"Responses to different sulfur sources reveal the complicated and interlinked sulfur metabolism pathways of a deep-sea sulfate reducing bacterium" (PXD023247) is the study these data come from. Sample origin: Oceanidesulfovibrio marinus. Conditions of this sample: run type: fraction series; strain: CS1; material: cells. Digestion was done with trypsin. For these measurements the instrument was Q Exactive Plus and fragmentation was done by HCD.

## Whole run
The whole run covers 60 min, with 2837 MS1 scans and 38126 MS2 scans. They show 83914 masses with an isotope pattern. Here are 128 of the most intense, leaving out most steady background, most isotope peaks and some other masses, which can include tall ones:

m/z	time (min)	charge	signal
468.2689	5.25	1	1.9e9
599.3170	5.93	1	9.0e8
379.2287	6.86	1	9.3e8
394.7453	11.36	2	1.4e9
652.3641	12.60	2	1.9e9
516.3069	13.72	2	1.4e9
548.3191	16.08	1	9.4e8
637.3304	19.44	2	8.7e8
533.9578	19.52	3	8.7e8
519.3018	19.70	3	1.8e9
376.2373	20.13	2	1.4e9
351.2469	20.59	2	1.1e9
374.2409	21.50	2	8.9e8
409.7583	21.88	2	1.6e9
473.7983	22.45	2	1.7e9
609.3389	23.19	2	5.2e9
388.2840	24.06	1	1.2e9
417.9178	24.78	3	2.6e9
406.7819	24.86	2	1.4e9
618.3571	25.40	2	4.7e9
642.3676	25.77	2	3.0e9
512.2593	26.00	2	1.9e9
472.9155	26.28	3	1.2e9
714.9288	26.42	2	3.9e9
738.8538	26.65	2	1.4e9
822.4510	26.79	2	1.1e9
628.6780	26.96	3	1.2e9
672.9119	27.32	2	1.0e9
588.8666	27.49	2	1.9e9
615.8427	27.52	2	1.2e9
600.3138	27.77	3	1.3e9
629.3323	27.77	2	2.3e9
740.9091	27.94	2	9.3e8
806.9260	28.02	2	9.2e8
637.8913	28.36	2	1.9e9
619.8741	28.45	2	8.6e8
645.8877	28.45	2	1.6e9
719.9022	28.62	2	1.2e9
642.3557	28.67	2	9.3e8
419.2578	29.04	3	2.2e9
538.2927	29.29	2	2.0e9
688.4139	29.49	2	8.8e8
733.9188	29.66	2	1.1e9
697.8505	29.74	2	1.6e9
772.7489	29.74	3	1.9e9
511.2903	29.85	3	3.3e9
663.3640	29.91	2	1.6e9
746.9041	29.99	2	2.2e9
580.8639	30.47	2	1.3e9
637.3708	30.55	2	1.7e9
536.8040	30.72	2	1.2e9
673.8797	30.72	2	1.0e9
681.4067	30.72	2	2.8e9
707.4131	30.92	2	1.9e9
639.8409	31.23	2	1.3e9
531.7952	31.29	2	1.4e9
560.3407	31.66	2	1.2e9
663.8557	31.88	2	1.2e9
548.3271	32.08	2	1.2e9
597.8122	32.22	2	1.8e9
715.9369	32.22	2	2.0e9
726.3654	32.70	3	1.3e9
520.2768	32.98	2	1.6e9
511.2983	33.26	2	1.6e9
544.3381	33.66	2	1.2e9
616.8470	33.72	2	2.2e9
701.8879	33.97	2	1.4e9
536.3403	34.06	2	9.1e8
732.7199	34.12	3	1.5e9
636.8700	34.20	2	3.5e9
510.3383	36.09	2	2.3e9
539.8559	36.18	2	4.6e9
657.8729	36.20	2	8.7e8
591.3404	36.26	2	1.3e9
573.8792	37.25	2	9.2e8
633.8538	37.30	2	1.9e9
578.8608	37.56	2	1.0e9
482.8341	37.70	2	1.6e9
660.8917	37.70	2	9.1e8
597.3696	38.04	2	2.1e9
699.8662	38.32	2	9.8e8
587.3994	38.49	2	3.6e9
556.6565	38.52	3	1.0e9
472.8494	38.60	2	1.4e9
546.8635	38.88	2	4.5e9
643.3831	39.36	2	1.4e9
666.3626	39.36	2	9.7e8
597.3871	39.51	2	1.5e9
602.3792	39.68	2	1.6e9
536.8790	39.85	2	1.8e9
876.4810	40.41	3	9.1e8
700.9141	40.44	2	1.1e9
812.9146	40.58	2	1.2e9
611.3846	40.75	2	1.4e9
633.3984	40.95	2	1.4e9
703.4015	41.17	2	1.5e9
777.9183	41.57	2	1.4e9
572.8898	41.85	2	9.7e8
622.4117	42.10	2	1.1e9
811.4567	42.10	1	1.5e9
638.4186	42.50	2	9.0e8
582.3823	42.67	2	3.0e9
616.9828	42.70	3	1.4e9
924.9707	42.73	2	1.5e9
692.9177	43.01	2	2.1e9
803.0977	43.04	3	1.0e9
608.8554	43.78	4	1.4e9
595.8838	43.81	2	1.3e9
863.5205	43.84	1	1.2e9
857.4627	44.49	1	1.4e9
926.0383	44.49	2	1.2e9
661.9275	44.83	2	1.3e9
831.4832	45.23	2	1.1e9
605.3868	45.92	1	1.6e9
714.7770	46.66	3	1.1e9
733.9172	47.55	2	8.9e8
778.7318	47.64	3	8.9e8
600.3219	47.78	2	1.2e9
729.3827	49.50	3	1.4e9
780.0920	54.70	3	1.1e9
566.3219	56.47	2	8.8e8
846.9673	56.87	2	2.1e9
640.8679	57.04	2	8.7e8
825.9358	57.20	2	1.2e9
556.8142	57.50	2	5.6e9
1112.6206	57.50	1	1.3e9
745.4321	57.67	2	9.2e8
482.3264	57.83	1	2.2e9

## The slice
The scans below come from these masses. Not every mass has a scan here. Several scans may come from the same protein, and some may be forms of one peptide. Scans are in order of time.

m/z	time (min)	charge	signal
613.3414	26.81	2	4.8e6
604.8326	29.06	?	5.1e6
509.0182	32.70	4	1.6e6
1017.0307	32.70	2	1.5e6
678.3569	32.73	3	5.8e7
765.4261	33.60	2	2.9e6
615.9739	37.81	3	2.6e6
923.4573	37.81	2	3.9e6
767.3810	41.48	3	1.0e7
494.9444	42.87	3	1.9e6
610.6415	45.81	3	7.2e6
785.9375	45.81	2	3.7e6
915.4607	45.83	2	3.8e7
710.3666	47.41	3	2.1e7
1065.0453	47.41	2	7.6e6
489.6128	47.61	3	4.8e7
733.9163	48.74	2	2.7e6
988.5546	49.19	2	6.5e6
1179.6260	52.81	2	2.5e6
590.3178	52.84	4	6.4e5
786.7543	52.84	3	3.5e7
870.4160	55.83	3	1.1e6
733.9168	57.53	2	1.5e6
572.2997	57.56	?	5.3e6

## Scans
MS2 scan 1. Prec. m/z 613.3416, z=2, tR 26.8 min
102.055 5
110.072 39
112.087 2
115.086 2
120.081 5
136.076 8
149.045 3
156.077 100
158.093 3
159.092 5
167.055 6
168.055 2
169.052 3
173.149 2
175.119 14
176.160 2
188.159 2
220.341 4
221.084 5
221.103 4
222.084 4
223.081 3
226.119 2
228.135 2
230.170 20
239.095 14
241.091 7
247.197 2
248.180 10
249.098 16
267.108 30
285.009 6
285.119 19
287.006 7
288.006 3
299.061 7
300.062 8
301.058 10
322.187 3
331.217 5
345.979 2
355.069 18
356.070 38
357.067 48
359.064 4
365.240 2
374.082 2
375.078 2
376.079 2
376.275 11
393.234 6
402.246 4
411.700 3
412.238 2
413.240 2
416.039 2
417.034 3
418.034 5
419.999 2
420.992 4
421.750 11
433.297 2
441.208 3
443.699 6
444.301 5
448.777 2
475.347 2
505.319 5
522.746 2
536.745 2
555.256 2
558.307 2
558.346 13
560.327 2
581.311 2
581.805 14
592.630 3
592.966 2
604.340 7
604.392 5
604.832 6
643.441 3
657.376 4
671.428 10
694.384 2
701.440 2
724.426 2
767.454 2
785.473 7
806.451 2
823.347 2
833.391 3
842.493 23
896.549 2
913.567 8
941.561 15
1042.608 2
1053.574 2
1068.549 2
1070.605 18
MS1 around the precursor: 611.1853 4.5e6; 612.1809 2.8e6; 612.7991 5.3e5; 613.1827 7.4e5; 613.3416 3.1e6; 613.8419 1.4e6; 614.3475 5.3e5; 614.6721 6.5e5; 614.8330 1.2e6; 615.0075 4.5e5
Likeliest peptide: (+229.16)-TLNINGVEH (0.99)
Protein: 2Fe-2S iron-sulfur cluster binding domain-containing protein (E8L03_11880, A0ABX6NH41)
Interpreted peaks: 156.077 -> y1, 285.119 -> y2, 441.208 -> y4, 555.256 -> y5, 331.217 -> b1, 444.301 -> b2, 558.346 -> b3, 671.428 -> b4, 785.473 -> b5, 842.493 -> b6, 941.561 -> b7, 1070.605 -> b8, 267.108 -> y2-H2O, 767.454 -> b5-H2O, 1053.574 -> b8-NH3, 913.567 -> a7, 1042.608 -> a8, 604.340 -> p-H2O(2+), 604.832 -> p-NH3(2+), 228.135 -> internal-LN, 102.055 -> immonium E, 110.072 -> immonium H, 230.170 -> intact tag

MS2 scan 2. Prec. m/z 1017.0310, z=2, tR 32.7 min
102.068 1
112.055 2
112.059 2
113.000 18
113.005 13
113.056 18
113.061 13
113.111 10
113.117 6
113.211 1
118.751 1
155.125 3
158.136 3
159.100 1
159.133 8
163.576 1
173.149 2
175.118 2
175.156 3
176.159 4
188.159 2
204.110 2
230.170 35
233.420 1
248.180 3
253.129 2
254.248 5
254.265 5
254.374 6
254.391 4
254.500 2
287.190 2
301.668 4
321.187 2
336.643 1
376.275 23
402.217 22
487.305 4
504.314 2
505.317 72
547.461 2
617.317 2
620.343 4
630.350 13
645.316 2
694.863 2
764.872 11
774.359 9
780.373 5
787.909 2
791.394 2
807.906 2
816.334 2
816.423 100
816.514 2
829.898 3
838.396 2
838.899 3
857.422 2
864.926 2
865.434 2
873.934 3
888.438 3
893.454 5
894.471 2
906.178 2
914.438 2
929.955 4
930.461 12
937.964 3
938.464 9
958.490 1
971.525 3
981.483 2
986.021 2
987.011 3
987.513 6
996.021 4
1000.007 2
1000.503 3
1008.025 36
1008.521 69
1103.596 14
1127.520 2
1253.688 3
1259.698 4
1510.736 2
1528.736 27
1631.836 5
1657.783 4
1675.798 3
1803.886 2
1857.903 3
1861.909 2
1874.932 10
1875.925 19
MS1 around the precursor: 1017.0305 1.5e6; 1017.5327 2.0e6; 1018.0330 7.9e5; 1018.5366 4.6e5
Likeliest peptide: (+229.16)-GDGWERPILC(+57.02)DEK(+229.16) (0.99)
Protein: 2Fe-2S iron-sulfur cluster binding domain-containing protein (E8L03_11880, A0ABX6NH41)
Interpreted peaks: 376.275 -> y1, 505.317 -> y2, 620.343 -> y3, 780.373 -> y4, 893.454 -> y5, 1103.596 -> y7, 1259.698 -> y8, 630.350 -> y8(2+), 787.909 -> y10(2+), 1631.836 -> y11, 816.423 -> y11(2+), 873.934 -> y12(2+), 287.190 -> b1, 402.217 -> b2, 645.316 -> b4, 774.359 -> b5, 930.461 -> b6, 1253.688 -> b9, 1528.736 -> b11, 764.872 -> b11(2+), 1657.783 -> b12, 487.305 -> y2-H2O, 807.906 -> y11-NH3(2+), 864.926 -> y12-H2O(2+), 1510.736 -> b11-H2O, 1008.025 -> p-H2O(2+), 1008.521 -> p-NH3(2+), 230.170 -> intact tag, 865.434 -> y12-H2O(2+) iso1

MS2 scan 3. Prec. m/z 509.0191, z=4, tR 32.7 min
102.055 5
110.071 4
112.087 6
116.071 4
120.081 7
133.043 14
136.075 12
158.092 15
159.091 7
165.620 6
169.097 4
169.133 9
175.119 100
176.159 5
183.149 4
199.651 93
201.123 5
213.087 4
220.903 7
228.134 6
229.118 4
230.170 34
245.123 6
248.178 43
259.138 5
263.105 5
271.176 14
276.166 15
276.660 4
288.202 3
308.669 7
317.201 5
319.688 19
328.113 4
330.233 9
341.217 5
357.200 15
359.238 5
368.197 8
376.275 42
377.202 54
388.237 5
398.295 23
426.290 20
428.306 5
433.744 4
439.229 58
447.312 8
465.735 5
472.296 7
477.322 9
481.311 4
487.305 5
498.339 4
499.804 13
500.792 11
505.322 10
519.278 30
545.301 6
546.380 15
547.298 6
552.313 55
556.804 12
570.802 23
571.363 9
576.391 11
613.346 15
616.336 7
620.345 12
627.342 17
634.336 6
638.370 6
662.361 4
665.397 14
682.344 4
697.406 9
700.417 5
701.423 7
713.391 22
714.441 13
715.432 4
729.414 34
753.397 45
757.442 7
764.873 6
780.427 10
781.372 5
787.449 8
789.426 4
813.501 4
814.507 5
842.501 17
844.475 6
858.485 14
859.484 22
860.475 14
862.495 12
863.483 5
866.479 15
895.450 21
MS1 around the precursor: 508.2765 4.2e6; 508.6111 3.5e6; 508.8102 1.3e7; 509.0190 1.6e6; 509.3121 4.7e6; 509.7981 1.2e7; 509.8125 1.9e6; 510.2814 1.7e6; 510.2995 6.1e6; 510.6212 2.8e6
The same neutral mass as scan 2, at another charge and at about the same time. Recurring here: that scan's b11(2+), y1, y2 and y3.
Likeliest peptide: (+229.16)-GDGWERPILC(+57.02)DEK(+229.16) (0.90)
Protein: 2Fe-2S iron-sulfur cluster binding domain-containing protein (E8L03_11880, A0ABX6NH41)
Interpreted peaks: 376.275 -> y1, 505.322 -> y2, 620.345 -> y3, 465.735 -> b6(2+), 570.802 -> b8(2+), 627.342 -> b9(2+), 764.873 -> b11(2+), 487.305 -> y2-H2O, 102.055 -> immonium E, 112.087 -> immonium R-NH3, 133.043 -> immonium C(cam), 159.091 -> immonium W, 230.170 -> intact tag

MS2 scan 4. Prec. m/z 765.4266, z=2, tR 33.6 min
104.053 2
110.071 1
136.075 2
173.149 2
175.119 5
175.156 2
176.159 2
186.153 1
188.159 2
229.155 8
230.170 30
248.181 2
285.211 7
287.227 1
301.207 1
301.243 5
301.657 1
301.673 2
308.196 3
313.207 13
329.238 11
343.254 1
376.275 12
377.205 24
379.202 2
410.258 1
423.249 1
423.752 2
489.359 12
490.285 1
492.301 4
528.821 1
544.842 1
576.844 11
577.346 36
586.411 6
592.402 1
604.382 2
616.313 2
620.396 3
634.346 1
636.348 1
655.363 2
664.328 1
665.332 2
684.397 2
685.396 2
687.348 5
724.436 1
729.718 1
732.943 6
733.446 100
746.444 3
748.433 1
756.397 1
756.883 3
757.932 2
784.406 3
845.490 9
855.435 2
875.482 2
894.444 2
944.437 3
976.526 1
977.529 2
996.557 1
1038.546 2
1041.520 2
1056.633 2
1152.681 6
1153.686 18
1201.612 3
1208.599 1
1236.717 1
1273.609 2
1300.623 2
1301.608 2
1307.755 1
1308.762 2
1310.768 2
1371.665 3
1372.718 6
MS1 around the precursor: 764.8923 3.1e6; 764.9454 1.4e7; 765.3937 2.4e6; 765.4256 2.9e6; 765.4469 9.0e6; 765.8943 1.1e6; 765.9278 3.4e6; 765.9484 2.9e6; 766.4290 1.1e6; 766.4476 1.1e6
Likeliest peptide: (+229.16)-VYYEC(+57.02)PIK(+229.16) (0.99)
Protein: 2Fe-2S iron-sulfur cluster binding domain-containing protein (E8L03_11880, A0ABX6NH41)
Interpreted peaks: 376.275 -> y1, 489.359 -> y2, 586.411 -> y3, 746.444 -> y4, 875.482 -> y5, 1038.546 -> y6, 1201.612 -> y7, 329.238 -> b1, 492.301 -> b2, 655.363 -> b3, 784.406 -> b4, 944.437 -> b5, 301.243 -> a1, 136.075 -> immonium Y, 230.170 -> intact tag

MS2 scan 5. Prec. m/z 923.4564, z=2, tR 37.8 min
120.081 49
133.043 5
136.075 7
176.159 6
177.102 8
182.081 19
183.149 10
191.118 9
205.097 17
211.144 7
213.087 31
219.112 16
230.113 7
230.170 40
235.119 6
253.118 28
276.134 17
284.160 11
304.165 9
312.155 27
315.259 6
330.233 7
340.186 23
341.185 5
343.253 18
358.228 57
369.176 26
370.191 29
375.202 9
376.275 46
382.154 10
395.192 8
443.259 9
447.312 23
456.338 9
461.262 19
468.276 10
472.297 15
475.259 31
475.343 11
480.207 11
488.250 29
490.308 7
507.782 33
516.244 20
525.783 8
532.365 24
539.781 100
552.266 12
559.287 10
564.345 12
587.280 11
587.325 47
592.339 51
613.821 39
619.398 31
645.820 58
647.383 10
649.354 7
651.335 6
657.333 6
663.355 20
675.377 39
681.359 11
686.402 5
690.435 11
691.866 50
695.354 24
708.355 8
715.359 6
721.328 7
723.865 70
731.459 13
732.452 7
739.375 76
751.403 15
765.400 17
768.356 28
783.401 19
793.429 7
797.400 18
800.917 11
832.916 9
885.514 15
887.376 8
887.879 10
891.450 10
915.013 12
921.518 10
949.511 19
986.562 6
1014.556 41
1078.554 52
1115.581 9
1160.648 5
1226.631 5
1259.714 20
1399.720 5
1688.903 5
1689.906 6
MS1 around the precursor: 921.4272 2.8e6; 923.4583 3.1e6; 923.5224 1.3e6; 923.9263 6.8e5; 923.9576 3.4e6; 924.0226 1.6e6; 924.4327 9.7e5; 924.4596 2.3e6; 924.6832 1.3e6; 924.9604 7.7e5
Likeliest peptide: (+229.16)-QPHM(+15.99)PIEPDVGFAY (0.99)
Protein: 2Fe-2S iron-sulfur cluster binding domain-containing protein (E8L03_11880, A0ABX6NH41)
Interpreted peaks: 182.081 -> y1, 253.118 -> y2, 768.356 -> y7, 358.228 -> b1, 592.339 -> b3, 739.375 -> b4, 949.511 -> b6, 1078.554 -> b7, 539.781 -> b7(2+), 645.820 -> b9(2+), 695.354 -> b10(2+), 723.865 -> b11(2+), 797.400 -> b12(2+), 832.916 -> b13(2+), 675.377 -> b4-CH4SO, 885.514 -> b6-CH4SO, 1014.556 -> b7-CH4SO, 1226.631 -> b9-CH4SO, 330.233 -> a1, 564.345 -> a3, 921.518 -> a6, 891.450 -> p-CH4SO(2+), 276.134 -> internal-GFA, 304.165 -> internal-VGF, 312.155 -> internal-PDV, 340.186 -> internal-PIE, 369.176 -> internal-PDVG, 375.202 -> internal-VGFA, 382.154 -> internal-PHM(+15.99), 516.244 -> internal-PDVGF, 552.266 -> internal-PIEPD, 587.280 -> internal-PDVGFA, 651.335 -> internal-PIEPDV, 721.328 -> internal-PHM(+15.99)PIE, 120.081 -> immonium F, 136.075 -> immonium Y, 230.170 -> intact tag

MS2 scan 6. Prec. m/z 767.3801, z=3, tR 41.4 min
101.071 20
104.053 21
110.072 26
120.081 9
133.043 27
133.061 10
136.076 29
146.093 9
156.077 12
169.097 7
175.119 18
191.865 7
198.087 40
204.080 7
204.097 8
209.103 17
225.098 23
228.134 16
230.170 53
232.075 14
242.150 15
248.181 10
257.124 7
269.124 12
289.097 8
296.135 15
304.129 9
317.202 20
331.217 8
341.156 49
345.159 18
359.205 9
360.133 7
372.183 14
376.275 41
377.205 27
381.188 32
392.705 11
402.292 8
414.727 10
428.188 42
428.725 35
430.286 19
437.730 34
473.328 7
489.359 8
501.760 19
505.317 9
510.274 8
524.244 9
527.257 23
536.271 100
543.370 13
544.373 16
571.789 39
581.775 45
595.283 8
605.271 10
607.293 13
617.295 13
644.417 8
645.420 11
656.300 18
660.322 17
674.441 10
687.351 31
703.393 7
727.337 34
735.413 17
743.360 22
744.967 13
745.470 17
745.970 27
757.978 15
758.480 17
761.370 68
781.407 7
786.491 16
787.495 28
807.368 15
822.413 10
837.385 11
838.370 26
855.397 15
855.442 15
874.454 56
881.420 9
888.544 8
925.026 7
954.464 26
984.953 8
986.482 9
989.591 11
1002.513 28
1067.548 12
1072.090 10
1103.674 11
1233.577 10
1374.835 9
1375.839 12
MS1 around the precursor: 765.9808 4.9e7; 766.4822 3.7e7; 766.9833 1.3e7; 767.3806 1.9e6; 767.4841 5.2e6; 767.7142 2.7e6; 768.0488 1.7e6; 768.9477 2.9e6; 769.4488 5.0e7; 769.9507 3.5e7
Likeliest peptide: (+229.16)-M(+15.99)PADTLQC(+57.02)ALVQAEVSHAN (0.99)
Protein: 2Fe-2S iron-sulfur cluster binding domain-containing protein (E8L03_11880, A0ABX6NH41)
Interpreted peaks: 133.061 -> y1, 204.097 -> y2, 341.156 -> y3, 428.188 -> y4, 527.257 -> y5, 656.300 -> y6, 727.337 -> y7, 855.397 -> y8, 954.464 -> y9, 1067.548 -> y10, 377.205 -> b1, 660.322 -> b4, 761.370 -> b5, 874.454 -> b6, 1002.513 -> b7, 1233.577 -> b9, 837.385 -> y8-H2O, 838.370 -> y8-NH3, 743.360 -> b5-H2O, 296.135 -> internal-SHA, 345.159 -> internal-C(+57.02)AL, 360.133 -> internal-QC(+57.02)A, 101.071 -> immonium Q, 104.053 -> immonium M, 110.072 -> immonium H, 133.043 -> immonium C(cam), 230.170 -> intact tag

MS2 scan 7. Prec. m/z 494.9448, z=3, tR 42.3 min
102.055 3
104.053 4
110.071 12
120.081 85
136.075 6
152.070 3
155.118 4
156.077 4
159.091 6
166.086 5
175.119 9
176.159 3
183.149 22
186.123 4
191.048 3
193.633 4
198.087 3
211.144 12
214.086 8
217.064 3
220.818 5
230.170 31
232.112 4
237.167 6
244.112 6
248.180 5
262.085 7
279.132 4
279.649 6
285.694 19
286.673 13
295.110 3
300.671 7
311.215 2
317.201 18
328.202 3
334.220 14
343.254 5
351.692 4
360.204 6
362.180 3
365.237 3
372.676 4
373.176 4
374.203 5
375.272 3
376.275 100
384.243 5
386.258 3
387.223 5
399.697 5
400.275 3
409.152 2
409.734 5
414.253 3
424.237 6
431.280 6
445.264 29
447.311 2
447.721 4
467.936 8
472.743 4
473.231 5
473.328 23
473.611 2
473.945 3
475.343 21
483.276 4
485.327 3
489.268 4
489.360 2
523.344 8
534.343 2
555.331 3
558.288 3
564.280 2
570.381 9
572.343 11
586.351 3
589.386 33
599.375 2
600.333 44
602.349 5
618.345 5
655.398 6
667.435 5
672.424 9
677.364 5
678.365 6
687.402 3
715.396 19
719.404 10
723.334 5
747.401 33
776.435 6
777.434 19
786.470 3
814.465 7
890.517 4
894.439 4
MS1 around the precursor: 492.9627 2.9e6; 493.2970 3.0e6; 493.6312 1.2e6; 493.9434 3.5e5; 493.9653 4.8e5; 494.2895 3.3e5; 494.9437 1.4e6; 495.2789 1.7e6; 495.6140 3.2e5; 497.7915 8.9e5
Likeliest peptide: (+229.16)-SPWFM(+15.99)NVK(+229.16) (0.99)
Protein: 2Fe-2S iron-sulfur cluster binding domain-containing protein (E8L03_11880, A0ABX6NH41)
Interpreted peaks: 376.275 -> y1, 475.343 -> y2, 589.386 -> y3, 317.201 -> b1, 414.253 -> b2, 600.333 -> b3, 747.401 -> b4, 894.439 -> b5, 672.424 -> y4-CH4SO, 360.204 -> y4-NH3(2+), 386.258 -> a2, 572.343 -> a3, 719.404 -> a4, 473.611 -> p-CH4SO(3+), 489.268 -> p-NH3(3+), 262.085 -> internal-M(+15.99)N, 295.110 -> internal-FM(+15.99), 409.152 -> internal-FM(+15.99)N, 104.053 -> immonium M, 120.081 -> immonium F, 159.091 -> immonium W, 230.170 -> intact tag, 473.945 -> p-CH4SO(3+) iso1
Probable second peptide in the scan: (+229.16)-IGWEVPPPK(+229.16), charge 3, m/z 494.30; its peaks: 400.275 -> b2, 473.328 -> y2, 570.381 -> y3, 586.351 -> b3, 667.435 -> y4, 715.396 -> b4, 814.465 -> b5

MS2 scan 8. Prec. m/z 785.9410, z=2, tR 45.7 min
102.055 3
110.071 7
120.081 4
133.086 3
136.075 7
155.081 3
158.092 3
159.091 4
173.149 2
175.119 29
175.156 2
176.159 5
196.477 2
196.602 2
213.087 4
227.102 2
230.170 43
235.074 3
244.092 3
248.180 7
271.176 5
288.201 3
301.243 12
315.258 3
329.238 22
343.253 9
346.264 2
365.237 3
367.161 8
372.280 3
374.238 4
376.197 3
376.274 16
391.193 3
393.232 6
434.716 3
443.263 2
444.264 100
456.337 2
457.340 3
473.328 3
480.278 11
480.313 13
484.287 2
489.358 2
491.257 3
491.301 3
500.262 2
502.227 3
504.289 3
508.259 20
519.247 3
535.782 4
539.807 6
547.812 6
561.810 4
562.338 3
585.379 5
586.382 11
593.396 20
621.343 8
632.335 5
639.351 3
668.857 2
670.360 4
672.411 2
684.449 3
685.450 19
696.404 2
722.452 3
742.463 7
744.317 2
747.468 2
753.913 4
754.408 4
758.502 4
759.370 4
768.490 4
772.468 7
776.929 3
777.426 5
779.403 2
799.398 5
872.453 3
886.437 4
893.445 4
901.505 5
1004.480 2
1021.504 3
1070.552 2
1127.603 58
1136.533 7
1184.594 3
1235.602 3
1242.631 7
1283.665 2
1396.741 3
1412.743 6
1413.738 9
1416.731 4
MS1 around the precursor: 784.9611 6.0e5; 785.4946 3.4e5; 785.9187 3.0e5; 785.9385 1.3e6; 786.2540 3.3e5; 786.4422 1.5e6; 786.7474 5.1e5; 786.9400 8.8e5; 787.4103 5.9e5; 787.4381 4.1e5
Likeliest peptide: (+229.16)-VDPEESLANVLR (0.90)
Protein: 2Fe-2S iron-sulfur cluster binding domain-containing protein (E8L03_11880, A0ABX6NH41)
Interpreted peaks: 175.119 -> y1, 288.201 -> y2, 772.468 -> y7, 901.505 -> y8, 1127.603 -> y10, 1242.631 -> y11, 329.238 -> b1, 444.264 -> b2, 670.360 -> b4, 799.398 -> b5, 886.437 -> b6, 1070.552 -> b8, 1184.594 -> b9, 1283.665 -> b10, 1396.741 -> b11, 158.092 -> y1-NH3, 271.176 -> y2-NH3, 484.287 -> y4-NH3, 301.243 -> a1, 776.929 -> p-H2O(2+), 777.426 -> p-NH3(2+), 213.087 -> internal-DP, 227.102 -> internal-PE, 102.055 -> immonium E, 230.170 -> intact tag

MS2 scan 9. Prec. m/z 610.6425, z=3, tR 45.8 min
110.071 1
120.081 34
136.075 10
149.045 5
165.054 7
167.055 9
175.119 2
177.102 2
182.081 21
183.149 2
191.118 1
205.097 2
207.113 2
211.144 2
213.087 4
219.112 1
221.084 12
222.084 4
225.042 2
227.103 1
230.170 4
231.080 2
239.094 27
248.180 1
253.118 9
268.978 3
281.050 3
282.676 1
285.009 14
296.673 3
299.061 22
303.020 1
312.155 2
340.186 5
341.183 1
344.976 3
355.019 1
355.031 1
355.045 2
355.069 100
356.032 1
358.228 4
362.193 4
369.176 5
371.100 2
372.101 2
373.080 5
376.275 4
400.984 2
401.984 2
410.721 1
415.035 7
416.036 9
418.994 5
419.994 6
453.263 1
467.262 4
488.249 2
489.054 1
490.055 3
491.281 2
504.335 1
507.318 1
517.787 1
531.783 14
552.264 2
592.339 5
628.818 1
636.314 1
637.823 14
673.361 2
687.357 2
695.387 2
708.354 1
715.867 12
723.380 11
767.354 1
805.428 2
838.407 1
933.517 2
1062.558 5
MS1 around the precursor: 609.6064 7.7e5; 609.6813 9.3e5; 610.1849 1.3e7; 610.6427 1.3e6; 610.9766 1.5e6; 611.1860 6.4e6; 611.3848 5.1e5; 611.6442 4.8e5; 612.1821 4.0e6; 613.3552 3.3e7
Compared with scan 5, this peptide measures about 15.99 Da lighter. Shared peaks include scan 5's b1, b3, y1 and y2. Shifted by that mass, divided by the ion's charge: that scan's b4 to 723.380, b6 to 933.517, b7 to 1062.558, b7(2+) to 531.783, b9(2+) to 637.823.
Likeliest peptide: (+229.16)-QPHMPIEPDVGFAY (0.99)
Protein: 2Fe-2S iron-sulfur cluster binding domain-containing protein (E8L03_11880, A0ABX6NH41)
Interpreted peaks: 182.081 -> y1, 253.118 -> y2, 358.228 -> b1, 592.339 -> b3, 296.673 -> b3(2+), 723.380 -> b4, 362.193 -> b4(2+), 410.721 -> b5(2+), 933.517 -> b6, 467.262 -> b6(2+), 1062.558 -> b7, 531.783 -> b7(2+), 637.823 -> b9(2+), 687.357 -> b10(2+), 715.867 -> b11(2+), 628.818 -> b9-H2O(2+), 695.387 -> a4, 312.155 -> internal-PDV, 340.186 -> internal-PIE, 369.176 -> internal-PDVG, 552.264 -> internal-PIEPD, 110.071 -> immonium H, 120.081 -> immonium F, 136.075 -> immonium Y, 230.170 -> intact tag

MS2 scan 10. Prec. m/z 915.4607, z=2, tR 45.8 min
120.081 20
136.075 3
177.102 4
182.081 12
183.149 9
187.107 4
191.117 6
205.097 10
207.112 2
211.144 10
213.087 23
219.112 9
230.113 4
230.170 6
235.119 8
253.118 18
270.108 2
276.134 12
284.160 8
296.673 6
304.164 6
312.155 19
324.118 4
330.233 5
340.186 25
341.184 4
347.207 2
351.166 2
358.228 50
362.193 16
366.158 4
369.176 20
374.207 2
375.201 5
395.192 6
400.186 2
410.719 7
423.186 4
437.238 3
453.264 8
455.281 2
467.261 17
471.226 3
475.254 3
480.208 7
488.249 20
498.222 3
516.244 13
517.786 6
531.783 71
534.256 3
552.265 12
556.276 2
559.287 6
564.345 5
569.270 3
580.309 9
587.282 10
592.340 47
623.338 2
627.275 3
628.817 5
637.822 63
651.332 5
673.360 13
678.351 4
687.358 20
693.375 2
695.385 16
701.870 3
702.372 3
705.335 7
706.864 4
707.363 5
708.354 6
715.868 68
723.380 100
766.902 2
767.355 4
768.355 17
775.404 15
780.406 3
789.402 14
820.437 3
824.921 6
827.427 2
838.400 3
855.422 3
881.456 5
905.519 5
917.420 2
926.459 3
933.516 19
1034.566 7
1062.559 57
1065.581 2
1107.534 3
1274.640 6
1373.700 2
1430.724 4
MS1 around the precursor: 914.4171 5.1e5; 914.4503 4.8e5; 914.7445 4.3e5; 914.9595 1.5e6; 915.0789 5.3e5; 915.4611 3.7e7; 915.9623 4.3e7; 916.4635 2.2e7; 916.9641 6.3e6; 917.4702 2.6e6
Same neutral mass as scan 9, in a different charge state and at about the same time. The peaks in common include scan 9's b6, b7, b7(2+), b9(2+), b10(2+), b11(2+), y1 and y2.
Likeliest peptide: (+229.16)-QPHMPIEPDVGFAY (0.99)
Protein: 2Fe-2S iron-sulfur cluster binding domain-containing protein (E8L03_11880, A0ABX6NH41)
Interpreted peaks: 182.081 -> y1, 253.118 -> y2, 400.186 -> y3, 556.276 -> y5, 768.355 -> y7, 1107.534 -> y10, 358.228 -> b1, 455.281 -> b2, 592.340 -> b3, 723.380 -> b4, 820.437 -> b5, 933.516 -> b6, 1062.559 -> b7, 531.783 -> b7(2+), 580.309 -> b8(2+), 1274.640 -> b9, 637.822 -> b9(2+), 1373.700 -> b10, 687.358 -> b10(2+), 1430.724 -> b11, 715.868 -> b11(2+), 789.402 -> b12(2+), 824.921 -> b13(2+), 628.817 -> b9-H2O(2+), 678.351 -> b10-H2O(2+), 706.864 -> b11-H2O(2+), 330.233 -> a1, 564.345 -> a3, 695.385 -> a4, 905.519 -> a6, 1034.566 -> a7, 177.102 -> internal-GF-CO, 183.149 -> internal-PI-CO, 191.117 -> internal-FA-CO, 205.097 -> internal-GF, 211.144 -> internal-PI, 213.087 -> internal-PD, 219.112 -> internal-FA, 235.119 -> internal-PH, 276.134 -> internal-GFA, 304.164 -> internal-VGF, 312.155 -> internal-PDV, 340.186 -> internal-PIE, 366.158 -> internal-PHM, 369.176 -> internal-PDVG, 375.201 -> internal-VGFA, 437.238 -> internal-PIEP, 471.226 -> internal-MPIE, 516.244 -> internal-PDVGF, 552.265 -> internal-PIEPD, 587.282 -> internal-PDVGFA, 651.332 -> internal-PIEPDV, 705.335 -> internal-PHMPIE, 120.081 -> immonium F, 136.075 -> immonium Y, 230.170 -> intact tag, 707.363 -> b11-H2O(2+) iso1

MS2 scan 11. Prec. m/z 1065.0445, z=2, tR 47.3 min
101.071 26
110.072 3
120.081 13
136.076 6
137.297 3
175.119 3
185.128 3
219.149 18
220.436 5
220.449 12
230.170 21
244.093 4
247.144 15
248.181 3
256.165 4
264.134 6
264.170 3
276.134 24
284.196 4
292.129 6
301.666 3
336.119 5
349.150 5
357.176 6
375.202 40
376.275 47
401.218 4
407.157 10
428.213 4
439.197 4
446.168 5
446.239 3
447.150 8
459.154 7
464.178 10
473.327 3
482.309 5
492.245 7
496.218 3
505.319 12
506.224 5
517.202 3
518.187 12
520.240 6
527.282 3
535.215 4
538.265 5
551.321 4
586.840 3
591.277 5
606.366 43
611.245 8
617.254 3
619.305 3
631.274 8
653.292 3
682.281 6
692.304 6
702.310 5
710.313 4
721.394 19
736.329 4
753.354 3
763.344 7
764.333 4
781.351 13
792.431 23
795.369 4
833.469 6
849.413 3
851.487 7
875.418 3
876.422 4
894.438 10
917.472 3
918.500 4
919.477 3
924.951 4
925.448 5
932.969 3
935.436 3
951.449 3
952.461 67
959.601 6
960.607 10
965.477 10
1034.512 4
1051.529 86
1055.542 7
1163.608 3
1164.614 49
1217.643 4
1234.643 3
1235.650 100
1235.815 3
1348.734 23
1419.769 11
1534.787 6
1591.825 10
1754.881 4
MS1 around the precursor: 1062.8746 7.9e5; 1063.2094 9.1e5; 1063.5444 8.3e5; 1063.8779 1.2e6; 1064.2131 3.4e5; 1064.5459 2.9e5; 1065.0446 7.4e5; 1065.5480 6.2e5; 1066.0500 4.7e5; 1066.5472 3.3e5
Likeliest peptide: VFQYGDAIAIVC(+57.02)ADTEK(+229.16) (0.99)
Protein: 2Fe-2S iron-sulfur cluster binding domain-containing protein (E8L03_11880, A0ABX6NH41)
Interpreted peaks: 376.275 -> y1, 505.319 -> y2, 606.366 -> y3, 721.394 -> y4, 792.431 -> y5, 952.461 -> y6, 1051.529 -> y7, 1164.614 -> y8, 1235.650 -> y9, 1348.734 -> y10, 1419.769 -> y11, 1534.787 -> y12, 1591.825 -> y13, 1754.881 -> y14, 247.144 -> b2, 375.202 -> b3, 538.265 -> b4, 710.313 -> b6, 781.351 -> b7, 894.438 -> b8, 965.477 -> b9, 935.436 -> y6-NH3, 1217.643 -> y9-H2O, 932.969 -> y15-H2O(2+), 692.304 -> b6-H2O, 763.344 -> b7-H2O, 876.422 -> b8-H2O, 219.149 -> a2, 753.354 -> a7, 185.128 -> internal-AI, 244.093 -> internal-GDA, 256.165 -> internal-AIA, 264.134 -> internal-QY-CO, 276.134 -> internal-FQ, 284.196 -> internal-AIV, 292.129 -> internal-QY, 336.119 -> internal-YGD, 349.150 -> internal-QYG, 357.176 -> internal-GDAI, 407.157 -> internal-YGDA, 439.197 -> internal-FQY, 446.168 -> internal-VC(+57.02)AD, 464.178 -> internal-QYGD, 496.218 -> internal-FQYG, 101.071 -> immonium Q, 120.081 -> immonium F, 136.076 -> immonium Y, 230.170 -> intact tag

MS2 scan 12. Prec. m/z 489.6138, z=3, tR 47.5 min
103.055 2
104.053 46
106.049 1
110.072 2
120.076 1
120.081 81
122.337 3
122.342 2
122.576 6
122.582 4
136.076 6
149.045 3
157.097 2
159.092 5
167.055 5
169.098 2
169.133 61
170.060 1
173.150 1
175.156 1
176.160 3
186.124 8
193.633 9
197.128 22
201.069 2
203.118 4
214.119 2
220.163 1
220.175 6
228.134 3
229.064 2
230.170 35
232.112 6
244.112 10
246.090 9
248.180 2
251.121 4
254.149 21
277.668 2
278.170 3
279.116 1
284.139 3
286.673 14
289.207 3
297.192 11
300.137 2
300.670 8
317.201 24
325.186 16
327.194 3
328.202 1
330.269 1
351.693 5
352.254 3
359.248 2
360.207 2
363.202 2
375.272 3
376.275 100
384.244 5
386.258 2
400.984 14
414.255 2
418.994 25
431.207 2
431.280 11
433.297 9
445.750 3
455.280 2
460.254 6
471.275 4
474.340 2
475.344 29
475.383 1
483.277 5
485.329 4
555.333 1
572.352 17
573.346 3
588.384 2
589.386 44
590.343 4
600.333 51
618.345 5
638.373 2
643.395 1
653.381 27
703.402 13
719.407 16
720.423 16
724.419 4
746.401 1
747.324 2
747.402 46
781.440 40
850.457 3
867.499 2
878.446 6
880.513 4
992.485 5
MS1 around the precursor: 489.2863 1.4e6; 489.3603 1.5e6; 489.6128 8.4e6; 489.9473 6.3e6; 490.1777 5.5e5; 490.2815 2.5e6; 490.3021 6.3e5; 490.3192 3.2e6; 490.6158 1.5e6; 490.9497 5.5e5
Relative to scan 7, the neutral mass is about 15.99 Da lighter. Shared peaks include that scan's b1, b2, b3, b4, y1, y2 and y3. Shifted by that mass: that scan's b5 to 878.446.
Likeliest peptide: (+229.16)-SPWFMNVK(+229.16) (0.99)
Protein: 2Fe-2S iron-sulfur cluster binding domain-containing protein (E8L03_11880, A0ABX6NH41)
Interpreted peaks: 376.275 -> y1, 475.344 -> y2, 589.386 -> y3, 720.423 -> y4, 867.499 -> y5, 317.201 -> b1, 414.255 -> b2, 600.333 -> b3, 747.402 -> b4, 878.446 -> b5, 992.485 -> b6, 359.248 -> y1-NH3, 703.402 -> y4-NH3, 289.207 -> a1, 386.258 -> a2, 719.407 -> a4, 186.124 -> internal-NV-CO, 214.119 -> internal-NV, 246.090 -> internal-MN, 251.121 -> internal-FM-CO, 279.116 -> internal-FM, 284.139 -> internal-PW, 431.207 -> internal-PWF, 104.053 -> immonium M, 120.081 -> immonium F, 159.092 -> immonium W, 230.170 -> intact tag

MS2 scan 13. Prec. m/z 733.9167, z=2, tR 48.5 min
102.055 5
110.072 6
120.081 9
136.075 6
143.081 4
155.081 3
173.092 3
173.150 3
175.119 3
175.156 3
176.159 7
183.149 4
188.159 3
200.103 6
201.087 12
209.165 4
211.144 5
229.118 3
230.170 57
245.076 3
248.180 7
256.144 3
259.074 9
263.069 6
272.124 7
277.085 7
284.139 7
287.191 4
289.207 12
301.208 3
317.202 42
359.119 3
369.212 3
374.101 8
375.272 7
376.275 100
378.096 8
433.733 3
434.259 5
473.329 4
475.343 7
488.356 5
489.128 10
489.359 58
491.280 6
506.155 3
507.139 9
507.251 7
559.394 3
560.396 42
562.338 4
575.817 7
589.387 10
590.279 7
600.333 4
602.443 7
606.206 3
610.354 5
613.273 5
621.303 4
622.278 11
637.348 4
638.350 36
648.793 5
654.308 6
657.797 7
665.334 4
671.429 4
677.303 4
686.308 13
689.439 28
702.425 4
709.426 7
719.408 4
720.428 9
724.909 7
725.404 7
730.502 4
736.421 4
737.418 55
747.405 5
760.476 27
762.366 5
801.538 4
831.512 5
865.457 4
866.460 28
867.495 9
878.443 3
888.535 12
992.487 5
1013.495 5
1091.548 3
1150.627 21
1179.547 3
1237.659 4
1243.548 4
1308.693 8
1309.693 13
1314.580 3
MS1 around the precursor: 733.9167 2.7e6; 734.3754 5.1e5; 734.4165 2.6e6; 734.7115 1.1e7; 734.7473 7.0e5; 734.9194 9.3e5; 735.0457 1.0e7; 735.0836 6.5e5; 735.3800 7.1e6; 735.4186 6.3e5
Same neutral mass as scan 12, in a different charge state. The peaks in common include that scan's b4, b5, b6, y1, y2, y3, y4 and y5.
Likeliest peptide: (+229.16)-SPWFMNVK(+229.16) (0.99)
Protein: 2Fe-2S iron-sulfur cluster binding domain-containing protein (E8L03_11880, A0ABX6NH41)
Interpreted peaks: 376.275 -> y1, 475.343 -> y2, 589.387 -> y3, 720.428 -> y4, 867.495 -> y5, 1150.627 -> y7, 575.817 -> y7(2+), 317.202 -> b1, 600.333 -> b3, 747.405 -> b4, 878.443 -> b5, 992.487 -> b6, 1091.548 -> b7, 289.207 -> a1, 719.408 -> a4, 724.909 -> p-H2O(2+), 725.404 -> p-NH3(2+), 120.081 -> immonium F, 230.170 -> intact tag
Probable second peptide in the scan: (+229.16)-GFGFVEM(+15.99)DDAGAAEAIK(+229.16), charge 3, m/z 734.71; its peaks: 434.259 -> b2, 489.359 -> y2, 491.280 -> b3, 560.396 -> y3, 638.350 -> b4, 689.439 -> y4, 737.418 -> b5, 760.476 -> y5, 831.512 -> y6, 866.460 -> b6, 888.535 -> y7, 1013.495 -> b7, 1243.548 -> b9, 1314.580 -> b10

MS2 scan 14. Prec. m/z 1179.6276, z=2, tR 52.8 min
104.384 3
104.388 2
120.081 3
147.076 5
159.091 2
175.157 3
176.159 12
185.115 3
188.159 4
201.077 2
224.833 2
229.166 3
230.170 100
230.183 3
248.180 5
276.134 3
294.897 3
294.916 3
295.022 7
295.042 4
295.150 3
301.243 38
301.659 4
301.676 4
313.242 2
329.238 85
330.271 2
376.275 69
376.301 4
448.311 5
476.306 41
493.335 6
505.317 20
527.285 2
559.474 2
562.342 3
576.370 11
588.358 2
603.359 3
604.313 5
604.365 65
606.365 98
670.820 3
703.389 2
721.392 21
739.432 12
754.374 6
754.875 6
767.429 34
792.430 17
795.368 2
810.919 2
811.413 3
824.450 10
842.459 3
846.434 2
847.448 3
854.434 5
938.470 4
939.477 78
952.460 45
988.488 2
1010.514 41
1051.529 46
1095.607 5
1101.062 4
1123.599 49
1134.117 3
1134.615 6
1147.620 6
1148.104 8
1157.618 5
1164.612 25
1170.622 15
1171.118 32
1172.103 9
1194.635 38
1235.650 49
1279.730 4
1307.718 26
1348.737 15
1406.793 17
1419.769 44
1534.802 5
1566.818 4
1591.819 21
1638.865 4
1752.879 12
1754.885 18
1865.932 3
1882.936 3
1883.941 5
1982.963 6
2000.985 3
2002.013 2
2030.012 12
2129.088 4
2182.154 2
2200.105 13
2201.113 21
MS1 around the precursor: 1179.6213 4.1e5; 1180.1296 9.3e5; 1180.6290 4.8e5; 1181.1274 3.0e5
Compared with scan 11, this peptide measures about 229.17 Da heavier. The peaks in common include scan 11's y7, y8, y9, y10, y11, y12, y13 and y14. Shifted by that mass: that scan's b2 to 476.306, b3 to 604.365, b4 to 767.429, b6 to 939.477, b7 to 1010.514.
Likeliest peptide: (+229.16)-VFQYGDAIAIVC(+57.02)ADTEK(+229.16) (0.99)
Protein: 2Fe-2S iron-sulfur cluster binding domain-containing protein (E8L03_11880, A0ABX6NH41)
Interpreted peaks: 376.275 -> y1, 505.317 -> y2, 606.365 -> y3, 721.392 -> y4, 792.430 -> y5, 952.460 -> y6, 1051.529 -> y7, 1164.612 -> y8, 1235.650 -> y9, 1348.737 -> y10, 1419.769 -> y11, 1534.802 -> y12, 1591.819 -> y13, 1754.885 -> y14, 1882.936 -> y15, 2030.012 -> y16, 329.238 -> b1, 476.306 -> b2, 604.365 -> b3, 767.429 -> b4, 824.450 -> b5, 939.477 -> b6, 1010.514 -> b7, 1123.599 -> b8, 1194.635 -> b9, 1307.718 -> b10, 1406.793 -> b11, 1566.818 -> b12, 1752.879 -> b14, 1982.963 -> b16, 588.358 -> y3-H2O, 703.389 -> y4-H2O, 301.243 -> a1, 448.311 -> a2, 576.370 -> a3, 739.432 -> a4, 1095.607 -> a8, 1279.730 -> a10, 1170.622 -> p-H2O(2+), 1171.118 -> p-NH3(2+), 276.134 -> internal-FQ, 120.081 -> immonium F, 230.170 -> intact tag, 1883.941 -> y15 iso1

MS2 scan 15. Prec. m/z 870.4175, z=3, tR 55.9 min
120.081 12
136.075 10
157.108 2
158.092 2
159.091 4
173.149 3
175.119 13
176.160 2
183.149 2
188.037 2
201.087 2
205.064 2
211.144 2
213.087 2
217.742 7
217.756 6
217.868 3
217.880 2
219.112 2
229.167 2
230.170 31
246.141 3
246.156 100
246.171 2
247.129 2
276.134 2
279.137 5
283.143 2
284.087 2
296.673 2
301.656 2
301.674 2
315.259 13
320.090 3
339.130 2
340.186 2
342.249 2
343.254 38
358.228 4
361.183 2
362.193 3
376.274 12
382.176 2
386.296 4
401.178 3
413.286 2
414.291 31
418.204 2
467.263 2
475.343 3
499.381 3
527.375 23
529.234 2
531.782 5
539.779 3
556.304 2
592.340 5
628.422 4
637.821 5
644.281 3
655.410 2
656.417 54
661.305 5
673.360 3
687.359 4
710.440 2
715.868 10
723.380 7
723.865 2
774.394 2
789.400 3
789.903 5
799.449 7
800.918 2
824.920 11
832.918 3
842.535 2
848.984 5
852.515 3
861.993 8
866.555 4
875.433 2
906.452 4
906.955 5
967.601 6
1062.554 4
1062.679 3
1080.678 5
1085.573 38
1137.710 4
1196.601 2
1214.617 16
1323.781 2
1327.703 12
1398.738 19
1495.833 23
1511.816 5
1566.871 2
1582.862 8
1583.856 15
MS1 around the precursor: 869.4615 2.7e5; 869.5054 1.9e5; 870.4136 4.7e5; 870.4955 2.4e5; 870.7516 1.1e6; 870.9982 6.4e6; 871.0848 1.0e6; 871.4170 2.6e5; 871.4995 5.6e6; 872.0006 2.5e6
Relative to scan 10, the neutral mass is about 779.32 Da heavier. Recurring here: that scan's b4, b7, b7(2+), b9(2+), b10(2+), b11(2+), b12(2+) and b13(2+).
Likeliest peptide: (+229.16)-QPHMPIEPDVGFAYFAEDGM(+15.99)L (0.90)
Protein: 2Fe-2S iron-sulfur cluster binding domain-containing protein (E8L03_11880, A0ABX6NH41)
Interpreted peaks: 279.137 -> y2, 358.228 -> b1, 592.340 -> b3, 296.673 -> b3(2+), 723.380 -> b4, 362.193 -> b4(2+), 467.263 -> b6(2+), 1062.554 -> b7, 531.782 -> b7(2+), 637.821 -> b9(2+), 687.359 -> b10(2+), 715.868 -> b11(2+), 789.400 -> b12(2+), 824.920 -> b13(2+), 906.452 -> b14(2+), 120.081 -> immonium F, 136.075 -> immonium Y, 230.170 -> intact tag, 789.903 -> b12(2+) iso1, 906.955 -> b14(2+) iso1

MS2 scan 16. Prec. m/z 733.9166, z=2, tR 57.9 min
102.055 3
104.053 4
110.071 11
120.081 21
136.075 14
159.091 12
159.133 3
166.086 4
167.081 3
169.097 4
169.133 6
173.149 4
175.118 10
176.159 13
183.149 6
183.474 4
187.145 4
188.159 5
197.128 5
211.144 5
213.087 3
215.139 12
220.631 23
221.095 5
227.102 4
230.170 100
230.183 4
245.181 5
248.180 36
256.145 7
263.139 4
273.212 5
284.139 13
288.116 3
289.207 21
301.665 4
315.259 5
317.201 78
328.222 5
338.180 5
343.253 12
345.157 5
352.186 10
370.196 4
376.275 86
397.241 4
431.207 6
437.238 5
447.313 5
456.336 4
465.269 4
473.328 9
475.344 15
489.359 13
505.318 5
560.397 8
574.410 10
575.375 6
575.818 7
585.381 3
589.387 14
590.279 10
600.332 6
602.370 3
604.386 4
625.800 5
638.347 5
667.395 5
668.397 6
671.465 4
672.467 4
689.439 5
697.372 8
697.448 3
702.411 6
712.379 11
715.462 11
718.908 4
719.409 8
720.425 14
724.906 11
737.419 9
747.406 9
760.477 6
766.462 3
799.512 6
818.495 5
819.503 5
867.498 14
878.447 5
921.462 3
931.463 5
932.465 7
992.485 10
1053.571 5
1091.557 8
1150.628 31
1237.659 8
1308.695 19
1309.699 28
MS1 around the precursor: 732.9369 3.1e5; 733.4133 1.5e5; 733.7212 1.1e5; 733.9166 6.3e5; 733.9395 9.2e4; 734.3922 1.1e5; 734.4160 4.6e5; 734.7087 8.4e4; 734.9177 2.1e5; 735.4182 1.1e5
Same precursor as scan 13, but 9 min later. Recurring here: that scan's b7, y1, y2, y3, y4, y5, y7 and y7(2+).
Likeliest peptide: (+229.16)-SPWFMNVK(+229.16) (0.99)
Protein: 2Fe-2S iron-sulfur cluster binding domain-containing protein (E8L03_11880, A0ABX6NH41)
Interpreted peaks: 376.275 -> y1, 475.344 -> y2, 589.387 -> y3, 720.425 -> y4, 867.498 -> y5, 1053.571 -> y6, 1150.628 -> y7, 575.818 -> y7(2+), 317.201 -> b1, 600.332 -> b3, 747.406 -> b4, 878.447 -> b5, 992.485 -> b6, 1091.557 -> b7, 702.411 -> y4-H2O, 289.207 -> a1, 719.409 -> a4, 724.906 -> p-H2O(2+), 345.157 -> internal-MNV, 431.207 -> internal-PWF, 104.053 -> immonium M, 120.081 -> immonium F, 159.091 -> immonium W, 230.170 -> intact tag

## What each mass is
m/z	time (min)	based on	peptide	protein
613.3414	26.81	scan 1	(+229.16)-TLNINGVEH	2Fe-2S iron-sulfur cluster binding domain-containing protein (A0ABX6NH41)
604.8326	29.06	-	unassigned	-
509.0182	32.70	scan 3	(+229.16)-GDGWERPILC(+57.02)DEK(+229.16)	2Fe-2S iron-sulfur cluster binding domain-containing protein (A0ABX6NH41)
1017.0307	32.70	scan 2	(+229.16)-GDGWERPILC(+57.02)DEK(+229.16)	2Fe-2S iron-sulfur cluster binding domain-containing protein (A0ABX6NH41)
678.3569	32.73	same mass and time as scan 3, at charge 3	(+229.16)-GDGWERPILC(+57.02)DEK(+229.16)	2Fe-2S iron-sulfur cluster binding domain-containing protein (A0ABX6NH41)
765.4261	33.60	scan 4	(+229.16)-VYYEC(+57.02)PIK(+229.16)	2Fe-2S iron-sulfur cluster binding domain-containing protein (A0ABX6NH41)
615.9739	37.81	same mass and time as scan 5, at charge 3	(+229.16)-QPHM(+15.99)PIEPDVGFAY	2Fe-2S iron-sulfur cluster binding domain-containing protein (A0ABX6NH41)
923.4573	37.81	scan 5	(+229.16)-QPHM(+15.99)PIEPDVGFAY	2Fe-2S iron-sulfur cluster binding domain-containing protein (A0ABX6NH41)
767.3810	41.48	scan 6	(+229.16)-M(+15.99)PADTLQC(+57.02)ALVQAEVSHAN	2Fe-2S iron-sulfur cluster binding domain-containing protein (A0ABX6NH41)
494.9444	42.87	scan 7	(+229.16)-SPWFM(+15.99)NVK(+229.16)	2Fe-2S iron-sulfur cluster binding domain-containing protein (A0ABX6NH41)
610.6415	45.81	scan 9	(+229.16)-QPHMPIEPDVGFAY	2Fe-2S iron-sulfur cluster binding domain-containing protein (A0ABX6NH41)
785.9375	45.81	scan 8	(+229.16)-VDPEESLANVLR	2Fe-2S iron-sulfur cluster binding domain-containing protein (A0ABX6NH41)
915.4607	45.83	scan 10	(+229.16)-QPHMPIEPDVGFAY	2Fe-2S iron-sulfur cluster binding domain-containing protein (A0ABX6NH41)
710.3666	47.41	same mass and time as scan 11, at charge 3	VFQYGDAIAIVC(+57.02)ADTEK(+229.16)	2Fe-2S iron-sulfur cluster binding domain-containing protein (A0ABX6NH41)
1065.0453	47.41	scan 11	VFQYGDAIAIVC(+57.02)ADTEK(+229.16)	2Fe-2S iron-sulfur cluster binding domain-containing protein (A0ABX6NH41)
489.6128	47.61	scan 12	(+229.16)-SPWFMNVK(+229.16)	2Fe-2S iron-sulfur cluster binding domain-containing protein (A0ABX6NH41)
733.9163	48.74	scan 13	(+229.16)-SPWFMNVK(+229.16)	2Fe-2S iron-sulfur cluster binding domain-containing protein (A0ABX6NH41)
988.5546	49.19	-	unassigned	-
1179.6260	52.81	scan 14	(+229.16)-VFQYGDAIAIVC(+57.02)ADTEK(+229.16)	2Fe-2S iron-sulfur cluster binding domain-containing protein (A0ABX6NH41)
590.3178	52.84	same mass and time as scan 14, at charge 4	(+229.16)-VFQYGDAIAIVC(+57.02)ADTEK(+229.16)	2Fe-2S iron-sulfur cluster binding domain-containing protein (A0ABX6NH41)
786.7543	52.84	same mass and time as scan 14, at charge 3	(+229.16)-VFQYGDAIAIVC(+57.02)ADTEK(+229.16)	2Fe-2S iron-sulfur cluster binding domain-containing protein (A0ABX6NH41)
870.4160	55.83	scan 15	(+229.16)-QPHMPIEPDVGFAYFAEDGM(+15.99)L	2Fe-2S iron-sulfur cluster binding domain-containing protein (A0ABX6NH41)
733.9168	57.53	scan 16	(+229.16)-SPWFMNVK(+229.16)	2Fe-2S iron-sulfur cluster binding domain-containing protein (A0ABX6NH41)
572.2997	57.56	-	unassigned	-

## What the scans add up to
- Scans 1, 2, 3, 4, 5, 6, 7, 8, 9, 10, 11, 12, 13, 14, 15 and 16: 9 peptides of 2Fe-2S iron-sulfur cluster binding domain-containing protein (E8L03_11880, A0ABX6NH41). These scans cover residues 5-13, 17-28, 203-221, 262-291, 331-338, 363-383 and 461-468 of its 907 residues.